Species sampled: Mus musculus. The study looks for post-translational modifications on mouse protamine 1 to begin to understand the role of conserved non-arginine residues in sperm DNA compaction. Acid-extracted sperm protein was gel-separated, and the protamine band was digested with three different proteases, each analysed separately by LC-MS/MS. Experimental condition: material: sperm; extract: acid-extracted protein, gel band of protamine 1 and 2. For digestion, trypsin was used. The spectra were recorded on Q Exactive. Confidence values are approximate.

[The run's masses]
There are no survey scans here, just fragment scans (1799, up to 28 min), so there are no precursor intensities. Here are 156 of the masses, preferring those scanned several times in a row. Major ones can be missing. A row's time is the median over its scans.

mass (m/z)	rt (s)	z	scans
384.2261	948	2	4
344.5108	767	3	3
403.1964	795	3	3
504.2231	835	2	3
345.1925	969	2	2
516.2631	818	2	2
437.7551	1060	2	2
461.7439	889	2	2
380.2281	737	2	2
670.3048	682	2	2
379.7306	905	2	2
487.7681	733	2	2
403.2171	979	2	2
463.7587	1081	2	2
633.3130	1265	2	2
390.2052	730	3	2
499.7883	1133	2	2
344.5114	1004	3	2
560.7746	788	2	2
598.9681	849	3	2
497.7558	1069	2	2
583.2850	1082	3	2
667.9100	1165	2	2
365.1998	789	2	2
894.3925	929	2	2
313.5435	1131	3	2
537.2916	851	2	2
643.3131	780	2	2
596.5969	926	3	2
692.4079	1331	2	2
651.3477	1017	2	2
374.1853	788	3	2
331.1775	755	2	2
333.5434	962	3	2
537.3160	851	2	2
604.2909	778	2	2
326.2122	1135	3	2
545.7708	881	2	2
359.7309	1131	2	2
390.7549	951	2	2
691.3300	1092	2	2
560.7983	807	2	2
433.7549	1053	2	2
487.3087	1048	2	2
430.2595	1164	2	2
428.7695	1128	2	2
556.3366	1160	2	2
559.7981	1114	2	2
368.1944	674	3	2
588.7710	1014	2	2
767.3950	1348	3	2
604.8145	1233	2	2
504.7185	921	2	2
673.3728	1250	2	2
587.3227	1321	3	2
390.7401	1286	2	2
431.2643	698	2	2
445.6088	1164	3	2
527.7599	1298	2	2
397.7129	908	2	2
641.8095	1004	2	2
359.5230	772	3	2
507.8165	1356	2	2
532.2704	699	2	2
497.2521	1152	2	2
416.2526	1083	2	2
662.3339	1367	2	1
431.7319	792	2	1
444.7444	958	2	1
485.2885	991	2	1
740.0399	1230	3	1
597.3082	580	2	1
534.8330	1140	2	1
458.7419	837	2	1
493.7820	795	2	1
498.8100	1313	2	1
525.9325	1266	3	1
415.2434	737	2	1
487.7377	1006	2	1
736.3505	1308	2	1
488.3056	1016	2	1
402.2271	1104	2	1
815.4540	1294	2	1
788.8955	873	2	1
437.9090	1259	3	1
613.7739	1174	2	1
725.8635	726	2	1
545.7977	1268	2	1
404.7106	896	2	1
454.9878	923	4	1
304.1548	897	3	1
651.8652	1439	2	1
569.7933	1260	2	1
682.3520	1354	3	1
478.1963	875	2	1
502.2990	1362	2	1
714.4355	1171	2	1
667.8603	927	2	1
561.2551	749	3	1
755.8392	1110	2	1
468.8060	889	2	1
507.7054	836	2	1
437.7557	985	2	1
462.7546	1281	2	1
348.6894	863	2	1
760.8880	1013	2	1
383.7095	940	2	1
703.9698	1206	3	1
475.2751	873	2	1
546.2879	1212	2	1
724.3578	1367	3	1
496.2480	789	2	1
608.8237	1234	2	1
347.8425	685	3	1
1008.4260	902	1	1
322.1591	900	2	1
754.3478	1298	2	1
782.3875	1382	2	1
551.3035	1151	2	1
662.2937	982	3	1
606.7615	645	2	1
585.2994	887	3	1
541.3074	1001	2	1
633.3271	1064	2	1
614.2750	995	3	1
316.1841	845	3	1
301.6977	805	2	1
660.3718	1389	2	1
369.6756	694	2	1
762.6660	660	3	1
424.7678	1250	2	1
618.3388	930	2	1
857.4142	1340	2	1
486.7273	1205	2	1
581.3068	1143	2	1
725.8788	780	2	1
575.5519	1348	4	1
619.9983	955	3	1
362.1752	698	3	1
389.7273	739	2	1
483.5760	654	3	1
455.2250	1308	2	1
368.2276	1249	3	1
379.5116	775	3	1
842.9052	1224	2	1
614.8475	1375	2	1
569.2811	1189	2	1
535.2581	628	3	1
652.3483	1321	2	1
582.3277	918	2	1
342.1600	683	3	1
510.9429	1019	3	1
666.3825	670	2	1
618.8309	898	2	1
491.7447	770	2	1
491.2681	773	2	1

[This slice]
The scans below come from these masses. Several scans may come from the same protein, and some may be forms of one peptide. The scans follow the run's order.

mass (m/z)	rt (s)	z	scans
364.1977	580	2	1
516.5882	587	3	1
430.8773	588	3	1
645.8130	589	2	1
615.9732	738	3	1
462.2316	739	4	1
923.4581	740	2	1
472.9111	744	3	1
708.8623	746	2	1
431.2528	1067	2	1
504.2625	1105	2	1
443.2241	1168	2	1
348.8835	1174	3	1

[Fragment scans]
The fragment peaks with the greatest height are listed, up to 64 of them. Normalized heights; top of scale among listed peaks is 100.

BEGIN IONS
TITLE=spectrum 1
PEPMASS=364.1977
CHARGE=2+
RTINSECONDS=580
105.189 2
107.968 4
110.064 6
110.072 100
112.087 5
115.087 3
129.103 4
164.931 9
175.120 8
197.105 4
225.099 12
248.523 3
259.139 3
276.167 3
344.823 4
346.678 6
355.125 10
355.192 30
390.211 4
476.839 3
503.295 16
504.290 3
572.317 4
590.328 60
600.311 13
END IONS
Hits:
- HSLASGR (0.95)
Ion assignments: {"imm H": 110.072, "y6": 590.328, "prec-H2O²⁺": 355.192, "y5": 503.295, "b2": 225.099, "y1": 175.120, "imm R-NH3": 112.087, "a2": 197.105, "y4": 390.211, "y6-H2O": 572.317}

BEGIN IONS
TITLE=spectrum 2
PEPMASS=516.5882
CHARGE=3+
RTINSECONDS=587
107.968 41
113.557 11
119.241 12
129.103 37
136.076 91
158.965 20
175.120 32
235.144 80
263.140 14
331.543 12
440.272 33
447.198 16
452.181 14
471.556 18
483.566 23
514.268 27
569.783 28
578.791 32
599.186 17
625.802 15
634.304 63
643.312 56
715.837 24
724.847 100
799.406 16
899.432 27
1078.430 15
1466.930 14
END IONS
Hits:
- VYEEKTENDKHR (0.99)
Ion assignments: {"y11²⁺": 724.847, "imm Y": 136.076, "a2": 235.144, "y10-H2O²⁺": 634.304, "y10²⁺": 643.312, "y3": 440.272, "y1": 175.120, "y9²⁺": 578.791, "y9-H2O²⁺": 569.783, "y8²⁺": 514.268, "y7": 899.432, "y11-H2O²⁺": 715.837, "y11³⁺": 483.566, "b2": 263.140}

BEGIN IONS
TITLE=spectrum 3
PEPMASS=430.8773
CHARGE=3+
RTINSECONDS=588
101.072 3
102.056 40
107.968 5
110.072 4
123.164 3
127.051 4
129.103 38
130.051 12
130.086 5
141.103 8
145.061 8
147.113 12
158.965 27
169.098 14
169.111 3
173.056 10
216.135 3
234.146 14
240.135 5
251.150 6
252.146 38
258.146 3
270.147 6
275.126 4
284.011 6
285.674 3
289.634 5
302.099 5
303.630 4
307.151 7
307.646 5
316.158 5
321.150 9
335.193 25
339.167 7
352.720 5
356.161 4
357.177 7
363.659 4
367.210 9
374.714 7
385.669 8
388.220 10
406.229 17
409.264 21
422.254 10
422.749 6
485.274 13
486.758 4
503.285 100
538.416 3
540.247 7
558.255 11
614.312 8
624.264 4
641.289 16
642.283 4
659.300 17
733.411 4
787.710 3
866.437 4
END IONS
Hits:
- DGEKQTEPATSK (0.90)
Ion assignments: {"y5": 503.285, "imm E": 102.056, "y1-H2O": 129.103, "y5²⁺": 252.146, "y3": 335.193, "y4": 406.229, "b6": 659.300, "b6-H2O": 641.289, "y2": 234.146, "internal-PA": 169.098, "y5-H2O": 485.274, "y1": 147.113, "b5": 558.255, "y4-H2O": 388.220, "b2": 173.056, "b6-H2O²⁺": 321.150, "y6-H2O": 614.312, "b7-H2O²⁺": 385.669, "a2": 145.061, "internal-PA-CO": 141.103, "b5-H2O": 540.247, "internal-PATS": 357.177, "internal-PAT": 270.147, "internal-EK-H2O": 240.135, "b3": 302.099, "y1-NH3": 130.086, "y9-NH3²⁺": 486.758, "y2-H2O": 216.135, "internal-EK": 258.146, "imm Q": 101.072}

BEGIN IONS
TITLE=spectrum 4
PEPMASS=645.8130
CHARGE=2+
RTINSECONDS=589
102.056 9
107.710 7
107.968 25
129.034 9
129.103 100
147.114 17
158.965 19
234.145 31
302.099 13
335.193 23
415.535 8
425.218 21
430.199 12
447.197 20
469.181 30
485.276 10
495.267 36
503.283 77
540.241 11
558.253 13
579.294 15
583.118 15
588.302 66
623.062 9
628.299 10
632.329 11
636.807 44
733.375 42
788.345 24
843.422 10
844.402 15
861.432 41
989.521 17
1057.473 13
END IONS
The same neutral mass as scan 3, at another charge and at about the same time. Recurring here: scan 3's b3, b5, y1, y2, y3 and y5.
Hits:
- DGEKQTEPATSK (0.99)
Ion assignments: {"y1-H2O": 129.103, "y5": 503.283, "y11²⁺": 588.302, "prec-H2O²⁺": 636.807, "y7": 733.375, "y8": 861.432, "y9²⁺": 495.267, "y2": 234.145, "b7": 788.345, "y3": 335.193, "y9": 989.521, "y1": 147.114, "y11-H2O²⁺": 579.294, "y8-NH3": 844.402, "b5": 558.253, "b3": 302.099, "b10": 1057.473, "b4": 430.199, "y6": 632.329, "b5-H2O": 540.241, "y8-H2O": 843.422, "y5-H2O": 485.276, "imm E": 102.056}

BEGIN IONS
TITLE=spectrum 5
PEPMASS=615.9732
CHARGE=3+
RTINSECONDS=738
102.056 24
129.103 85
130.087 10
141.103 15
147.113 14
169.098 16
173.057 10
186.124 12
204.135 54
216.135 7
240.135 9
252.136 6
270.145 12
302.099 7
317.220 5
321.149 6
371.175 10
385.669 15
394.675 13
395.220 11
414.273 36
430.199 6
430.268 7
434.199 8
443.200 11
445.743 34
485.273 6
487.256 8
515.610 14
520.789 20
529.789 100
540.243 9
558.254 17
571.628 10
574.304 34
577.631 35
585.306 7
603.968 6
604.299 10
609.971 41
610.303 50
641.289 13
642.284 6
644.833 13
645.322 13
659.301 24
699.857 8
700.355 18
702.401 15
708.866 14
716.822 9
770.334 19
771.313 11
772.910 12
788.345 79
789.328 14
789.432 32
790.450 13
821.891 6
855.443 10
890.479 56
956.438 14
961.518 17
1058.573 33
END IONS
Compared with scan 4, the neutral mass is about 555.29 Da heavier. The peaks in common include scan 4's b3, b4, b5, b7 and y1. Moved by the same mass, divided by the ion's charge: scan 4's y2 to 789.432 (y7 here), y3 to 890.479 (y8 here), y5 to 1058.573 (y10 here), y9²⁺ to 772.910 (y14²⁺ here).
Hits:
- DGEKQTEPATSKC(cam)PIGK (0.99)
Ion assignments: {"y10²⁺": 529.789, "y1-H2O": 129.103, "b7": 788.345, "y8": 890.479, "y2": 204.135, "prec-NH3³⁺": 610.303, "prec-H2O³⁺": 609.971, "y4": 414.273, "y16³⁺": 577.631, "y5": 574.304, "y8²⁺": 445.743, "y10": 1058.573, "y7": 789.432, "b6": 659.301, "imm E": 102.056, "y10-H2O²⁺": 520.789, "b7-H2O": 770.334, "y13-NH3²⁺": 700.355, "y9": 961.518, "b5": 558.254, "internal-PA": 169.098, "b7-H2O²⁺": 385.669, "y6": 702.401, "internal-PA-CO": 141.103, "y14³⁺": 515.610, "b9": 956.438, "y1": 147.113, "y13²⁺": 708.866, "b6-H2O": 641.289, "b7²⁺": 394.675, "y12²⁺": 644.833, "y2-H2O": 186.124, "y14²⁺": 772.910, "internal-PAT": 270.145, "y7²⁺": 395.220, "b8²⁺": 443.200, "b7-NH3": 771.313, "b2": 173.057, "y1-NH3": 130.087, "internal-C(cam)PI": 371.175, "b5-H2O": 540.243, "b13²⁺": 716.822, "internal-EKQT": 487.256, "y13-H2O²⁺": 699.857, "b8-H2O²⁺": 434.199, "b3": 302.099, "y11-H2O²⁺": 585.306, "internal-SK": 216.135, "internal-PATSK": 485.273, "b6-H2O²⁺": 321.149, "b4": 430.199, "internal-PAT-H2O": 252.136, "b15²⁺": 821.891, "y3": 317.220}

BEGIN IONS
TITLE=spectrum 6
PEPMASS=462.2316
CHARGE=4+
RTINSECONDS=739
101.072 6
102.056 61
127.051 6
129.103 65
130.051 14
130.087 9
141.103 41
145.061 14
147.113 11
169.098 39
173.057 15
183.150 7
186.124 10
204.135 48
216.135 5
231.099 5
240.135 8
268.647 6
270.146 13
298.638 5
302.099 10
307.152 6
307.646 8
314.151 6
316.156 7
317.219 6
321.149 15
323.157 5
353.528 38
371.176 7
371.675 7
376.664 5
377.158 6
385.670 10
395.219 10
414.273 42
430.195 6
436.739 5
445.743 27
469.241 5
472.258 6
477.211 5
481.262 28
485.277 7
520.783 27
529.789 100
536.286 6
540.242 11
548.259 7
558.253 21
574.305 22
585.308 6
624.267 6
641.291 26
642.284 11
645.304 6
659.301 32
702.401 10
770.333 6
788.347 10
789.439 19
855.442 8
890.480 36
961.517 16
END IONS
The same neutral mass as scan 5, at another charge and at about the same time. Shared peaks include scan 5's y5, y6, y7, y7²⁺, y8, y8²⁺, y9 and y10²⁺.
Hits:
- DGEKQTEPATSKC(cam)PIGK (0.99)
Ion assignments: {"y10²⁺": 529.789, "y1-H2O": 129.103, "imm E": 102.056, "y2": 204.135, "y4": 414.273, "internal-PA-CO": 141.103, "internal-PA": 169.098, "y10³⁺": 353.528, "y8": 890.480, "b6": 659.301, "y9²⁺": 481.262, "y8²⁺": 445.743, "y10-H2O²⁺": 520.783, "b6-H2O": 641.291, "y5": 574.305, "b5": 558.253, "y7": 789.439, "y9": 961.517, "b2": 173.057, "b6-H2O²⁺": 321.149, "a2": 145.061, "internal-PAT": 270.146, "y1": 147.113, "b5-H2O": 540.242, "y6": 702.401, "b3": 302.099, "y7²⁺": 395.219, "b7": 788.347, "b7-H2O²⁺": 385.670, "y2-H2O": 186.124, "y1-NH3": 130.087, "internal-PATSK": 485.277, "internal-C(cam)PI": 371.176, "b15³⁺": 548.259, "y11-H2O²⁺": 585.308, "b4": 430.195, "y9-H2O²⁺": 472.258, "imm Q": 101.072, "y3": 317.219, "internal-PATSKC(cam)": 645.304, "b7-H2O": 770.333, "y8-H2O²⁺": 436.739, "internal-TSKC(cam)": 477.211, "internal-SK": 216.135, "internal-TE": 231.099}

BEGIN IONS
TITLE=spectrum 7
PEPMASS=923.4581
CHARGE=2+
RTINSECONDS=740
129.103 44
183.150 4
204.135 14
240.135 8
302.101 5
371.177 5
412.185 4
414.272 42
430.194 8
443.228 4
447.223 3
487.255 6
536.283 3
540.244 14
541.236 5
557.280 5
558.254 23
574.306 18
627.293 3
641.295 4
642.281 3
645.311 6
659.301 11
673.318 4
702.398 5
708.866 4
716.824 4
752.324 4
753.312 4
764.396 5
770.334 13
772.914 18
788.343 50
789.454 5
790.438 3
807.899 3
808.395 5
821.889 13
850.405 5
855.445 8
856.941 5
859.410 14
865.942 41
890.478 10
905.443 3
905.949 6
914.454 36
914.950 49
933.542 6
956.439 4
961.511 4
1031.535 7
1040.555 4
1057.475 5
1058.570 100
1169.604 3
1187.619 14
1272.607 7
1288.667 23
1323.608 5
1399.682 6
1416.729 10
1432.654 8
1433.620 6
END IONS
Same neutral mass as scan 5, at another charge and at about the same time. Shared peaks include that scan's y4, y5, y6, y8, y9, y10, y13²⁺ and y14²⁺.
Hits:
- DGEKQTEPATSKC(cam)PIGK (0.99)
Ion assignments: {"y10": 1058.570, "b7": 788.343, "prec-NH3²⁺": 914.950, "y1-H2O": 129.103, "y4": 414.272, "y16²⁺": 865.942, "prec-H2O²⁺": 914.454, "y12": 1288.667, "b5": 558.254, "y5": 574.306, "y14²⁺": 772.914, "y2": 204.135, "y11": 1187.619, "b5-H2O": 540.244, "b7-H2O": 770.334, "b15²⁺": 821.889, "b6": 659.301, "y8": 890.478, "y13": 1416.729, "b4": 430.194, "b13": 1432.654, "b12": 1272.607, "y13-NH3": 1399.682, "internal-EKQT": 487.255, "y16-H2O²⁺": 856.941, "y6": 702.398, "b5-NH3": 541.236, "b16²⁺": 850.405, "b10": 1057.475, "y14-NH3²⁺": 764.396, "internal-C(cam)PI": 371.177, "b3": 302.101, "y5-NH3": 557.280, "y10-H2O": 1040.555, "b9": 956.439, "internal-GEKQ": 443.228, "y13²⁺": 708.866, "b4-H2O": 412.185, "b13²⁺": 716.824, "y9": 961.511, "b6-H2O": 641.295, "b6-NH3": 642.281, "y11-H2O": 1169.604}

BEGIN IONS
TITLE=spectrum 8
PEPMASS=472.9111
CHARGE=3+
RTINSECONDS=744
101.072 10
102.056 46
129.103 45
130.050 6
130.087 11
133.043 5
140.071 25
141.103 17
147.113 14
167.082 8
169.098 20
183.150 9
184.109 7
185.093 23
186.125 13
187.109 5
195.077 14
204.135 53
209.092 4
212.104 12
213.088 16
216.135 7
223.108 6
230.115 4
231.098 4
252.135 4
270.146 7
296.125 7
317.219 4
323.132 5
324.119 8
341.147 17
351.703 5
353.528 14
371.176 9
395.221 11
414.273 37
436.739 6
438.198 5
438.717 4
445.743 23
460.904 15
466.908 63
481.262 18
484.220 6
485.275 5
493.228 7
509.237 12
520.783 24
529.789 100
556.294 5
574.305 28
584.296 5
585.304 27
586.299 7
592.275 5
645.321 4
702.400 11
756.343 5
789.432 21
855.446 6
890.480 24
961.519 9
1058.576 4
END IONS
Compared with scan 6, the neutral mass is about 429.19 Da lighter. Shared peaks include scan 6's y7, y7²⁺, y8, y8²⁺, y9, y9²⁺, y10²⁺ and y10³⁺. Moved by the same mass: scan 6's b6 to 230.115 (b2 here).
Hits:
- QTEPATSKC(cam)PIGK (0.99)
Ion assignments: {"y10²⁺": 529.789, "prec-H2O³⁺": 466.908, "y2": 204.135, "imm E": 102.056, "y1-H2O": 129.103, "y4": 414.273, "y5": 574.305, "y11-H2O²⁺": 585.304, "y10-H2O²⁺": 520.783, "y8": 890.480, "y8²⁺": 445.743, "y7": 789.432, "internal-PA": 169.098, "y9²⁺": 481.262, "internal-PA-CO": 141.103, "b3-H2O": 341.147, "b2-NH3": 213.088, "y1": 147.113, "y10³⁺": 353.528, "y2-H2O": 186.125, "b5-H2O": 509.237, "b2-H2O": 212.104, "y6": 702.400, "y7²⁺": 395.221, "y1-NH3": 130.087, "a1": 101.072, "y9": 961.519, "internal-C(cam)PI": 371.176, "internal-SK": 216.135, "internal-PAT": 270.146, "b9-H2O²⁺": 493.228, "y8-H2O²⁺": 436.739, "y6²⁺": 351.703, "imm C(cam)": 133.043, "y2-NH3": 187.109, "internal-PATSK": 485.275, "b4-H2O": 438.198, "b2": 230.115, "y3": 317.219, "internal-PAT-H2O": 252.135, "internal-TE": 231.098, "y10": 1058.576}

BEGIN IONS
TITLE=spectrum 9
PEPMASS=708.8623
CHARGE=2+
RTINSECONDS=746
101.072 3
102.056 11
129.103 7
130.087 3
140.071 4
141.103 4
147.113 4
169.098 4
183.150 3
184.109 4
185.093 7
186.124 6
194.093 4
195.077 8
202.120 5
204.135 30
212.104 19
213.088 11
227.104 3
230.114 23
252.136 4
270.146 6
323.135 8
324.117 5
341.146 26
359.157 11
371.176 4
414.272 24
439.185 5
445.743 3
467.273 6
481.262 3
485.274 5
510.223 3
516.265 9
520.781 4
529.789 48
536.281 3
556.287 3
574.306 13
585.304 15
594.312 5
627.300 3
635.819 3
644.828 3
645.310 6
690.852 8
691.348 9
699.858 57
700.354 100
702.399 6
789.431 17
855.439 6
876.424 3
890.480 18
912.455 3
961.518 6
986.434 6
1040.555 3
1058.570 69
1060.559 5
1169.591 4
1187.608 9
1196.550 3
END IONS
Same neutral mass as scan 8, in a different charge state and at about the same time. Shared peaks include scan 8's y6, y7, y8, y8²⁺, y9, y9²⁺, y10 and y10²⁺.
Hits:
- QTEPATSKC(cam)PIGK (0.99)
Ion assignments: {"prec-NH3²⁺": 700.354, "y10": 1058.570, "prec-H2O²⁺": 699.858, "y10²⁺": 529.789, "y2": 204.135, "b3-H2O": 341.146, "y4": 414.272, "b2": 230.114, "b2-H2O": 212.104, "y8": 890.480, "y7": 789.431, "y11-H2O²⁺": 585.304, "y5": 574.306, "b3": 359.157, "imm E": 102.056, "b2-NH3": 213.088, "y11": 1187.608, "y1-H2O": 129.103, "y6": 702.399, "y9": 961.518, "b9-NH3": 986.434, "internal-PAT": 270.146, "y2-H2O": 186.124, "b4-NH3": 439.185, "a2": 202.120, "y11²⁺": 594.312, "internal-PATSK": 485.274, "y10-H2O²⁺": 520.781, "y1": 147.113, "internal-PAT-H2O": 252.136, "internal-PA": 169.098, "internal-C(cam)PI": 371.176, "internal-PA-CO": 141.103, "y10-H2O": 1040.555, "y8²⁺": 445.743, "b12-NH3²⁺": 627.300, "y12²⁺": 644.828, "b5-NH3": 510.223, "internal-EP": 227.104, "y9²⁺": 481.262, "a1": 101.072, "y1-NH3": 130.087}

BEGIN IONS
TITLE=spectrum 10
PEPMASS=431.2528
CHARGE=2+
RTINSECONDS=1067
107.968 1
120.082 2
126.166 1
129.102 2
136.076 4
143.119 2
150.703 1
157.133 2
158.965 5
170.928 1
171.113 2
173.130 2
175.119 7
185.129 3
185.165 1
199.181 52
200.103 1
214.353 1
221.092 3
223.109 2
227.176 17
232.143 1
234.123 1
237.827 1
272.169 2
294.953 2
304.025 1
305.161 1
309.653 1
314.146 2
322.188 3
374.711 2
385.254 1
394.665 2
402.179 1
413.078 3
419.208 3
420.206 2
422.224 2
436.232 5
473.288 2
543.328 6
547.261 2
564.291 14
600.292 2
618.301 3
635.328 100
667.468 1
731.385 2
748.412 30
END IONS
Hits:
- ILAQNFR (0.99)
Ion assignments: {"y5": 635.328, "a2": 199.181, "y6": 748.412, "b2": 227.176, "y4": 564.291, "y1": 175.119, "y3": 436.232, "y5-NH3": 618.301, "y3-NH3": 419.208, "internal-LA": 185.129, "y2": 322.188, "y4-NH3": 547.261, "imm F": 120.082, "internal-LA-CO": 157.133, "y6-NH3": 731.385, "y6²⁺": 374.711, "internal-AQN": 314.146, "y5-NH3²⁺": 309.653, "internal-AQ": 200.103, "y2-NH3": 305.161}

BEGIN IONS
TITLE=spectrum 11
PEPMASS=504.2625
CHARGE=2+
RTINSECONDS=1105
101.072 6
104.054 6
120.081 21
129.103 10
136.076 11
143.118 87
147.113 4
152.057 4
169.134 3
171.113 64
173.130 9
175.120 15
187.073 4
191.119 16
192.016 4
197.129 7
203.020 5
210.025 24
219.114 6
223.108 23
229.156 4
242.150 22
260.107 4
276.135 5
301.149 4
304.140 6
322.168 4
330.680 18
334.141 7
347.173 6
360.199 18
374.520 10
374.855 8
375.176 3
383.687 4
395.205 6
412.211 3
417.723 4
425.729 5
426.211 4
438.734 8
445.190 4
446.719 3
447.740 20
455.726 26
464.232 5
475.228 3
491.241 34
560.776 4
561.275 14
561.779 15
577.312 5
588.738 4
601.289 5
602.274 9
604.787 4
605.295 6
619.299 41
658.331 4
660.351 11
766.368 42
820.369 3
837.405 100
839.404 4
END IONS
Hits:
- AVAFQMGQR (0.99)
Ion assignments: {"y7": 837.405, "a2": 143.118, "b2": 171.113, "y6": 766.368, "y5": 619.299, "y4": 491.241, "b3": 242.150, "imm F": 120.081, "y3": 360.199, "internal-AF-CO": 191.119, "y1": 175.120, "y5-NH3": 602.274, "imm Q": 101.072, "internal-AF": 219.114, "imm M": 104.054, "internal-AFQ": 347.173, "internal-FQ": 276.135, "y6²⁺": 383.687, "internal-QMGQ": 445.190, "internal-QM": 260.107, "y6-NH3²⁺": 375.176}

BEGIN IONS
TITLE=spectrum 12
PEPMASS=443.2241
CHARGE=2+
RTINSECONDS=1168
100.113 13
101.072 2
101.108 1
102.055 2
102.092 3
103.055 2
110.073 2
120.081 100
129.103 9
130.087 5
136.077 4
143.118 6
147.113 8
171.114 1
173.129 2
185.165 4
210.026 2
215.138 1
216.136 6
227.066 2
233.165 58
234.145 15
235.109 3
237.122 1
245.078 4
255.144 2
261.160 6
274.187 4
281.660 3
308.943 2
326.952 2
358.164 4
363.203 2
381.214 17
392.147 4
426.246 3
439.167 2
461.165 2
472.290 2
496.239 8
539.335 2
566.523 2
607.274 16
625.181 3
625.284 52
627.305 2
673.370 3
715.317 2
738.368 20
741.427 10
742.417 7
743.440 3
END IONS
Hits:
- FIEDFSK (0.99)
Ion assignments: {"imm F": 120.081, "a2": 233.165, "y5": 625.284, "y6": 738.368, "y3": 381.214, "y5-H2O": 607.274, "y2": 234.145, "y1-H2O": 129.103, "y4": 496.239, "y1": 147.113, "b2": 261.160, "y2-H2O": 216.136, "y1-NH3": 130.087, "internal-EDF": 392.147, "internal-ED": 245.078, "internal-IED": 358.164, "internal-FS": 235.109, "y3-H2O": 363.203, "internal-ED-H2O": 227.066, "imm E": 102.055, "imm K": 101.108}

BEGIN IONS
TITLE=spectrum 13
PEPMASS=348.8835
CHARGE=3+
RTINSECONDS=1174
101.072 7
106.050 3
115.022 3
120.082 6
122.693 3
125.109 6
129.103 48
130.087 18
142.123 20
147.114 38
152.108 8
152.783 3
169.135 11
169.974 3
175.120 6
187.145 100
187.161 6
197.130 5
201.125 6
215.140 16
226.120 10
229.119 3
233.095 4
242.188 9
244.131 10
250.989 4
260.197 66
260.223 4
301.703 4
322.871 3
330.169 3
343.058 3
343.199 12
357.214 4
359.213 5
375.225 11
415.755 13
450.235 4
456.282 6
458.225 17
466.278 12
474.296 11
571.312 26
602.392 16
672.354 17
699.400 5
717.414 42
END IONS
Hits:
- LTLDKVDLK (0.99)
Ion assignments: {"a2": 187.145, "y2": 260.197, "y1-H2O": 129.103, "y6": 717.414, "y1": 147.114, "y1-NH3": 130.087, "internal-DKVD": 458.225, "y5": 602.392, "b2": 215.140, "y7²⁺": 415.755, "internal-DKV": 343.199, "y8²⁺": 466.278, "y4": 474.296, "y3": 375.225, "internal-DK": 244.131, "y2-H2O": 242.188, "y4-H2O": 456.282, "internal-LD-CO": 201.125, "y6-H2O": 699.400, "b2-H2O": 197.130, "y6²⁺": 359.213, "y3-H2O": 357.214, "y5²⁺": 301.703, "internal-TLD": 330.169, "internal-LD": 229.119}

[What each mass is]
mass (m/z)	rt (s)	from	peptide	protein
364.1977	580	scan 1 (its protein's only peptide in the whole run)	HSLASGR	Sncaip (rests on one peptide)
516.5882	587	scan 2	VYEEKTENDKHR	Mtres1
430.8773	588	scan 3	DGEKQTEPATSK	Defb22
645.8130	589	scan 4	DGEKQTEPATSK	Defb22
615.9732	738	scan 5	DGEKQTEPATSKC(cam)PIGK	Defb22
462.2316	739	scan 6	DGEKQTEPATSKC(cam)PIGK	Defb22
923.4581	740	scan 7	DGEKQTEPATSKC(cam)PIGK	Defb22
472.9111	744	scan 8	QTEPATSKC(cam)PIGK	Defb22
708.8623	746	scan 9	QTEPATSKC(cam)PIGK	Defb22
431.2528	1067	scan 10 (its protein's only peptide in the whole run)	ILAQNFR	Spata31d1d (rests on one peptide)
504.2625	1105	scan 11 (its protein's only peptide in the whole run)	AVAFQMGQR	Mzb1 (rests on one peptide)
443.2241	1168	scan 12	FIEDFSK	Cimip2a
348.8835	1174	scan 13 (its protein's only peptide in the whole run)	LTLDKVDLK	Pgk2 (rests on one peptide)

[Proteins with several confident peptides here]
- Scans 3, 4, 5, 6, 7, 8 and 9: 3 peptides of Beta-defensin 22 (Defb22, Q8BVC1). These scans cover residues 40-56 of its 179 residues.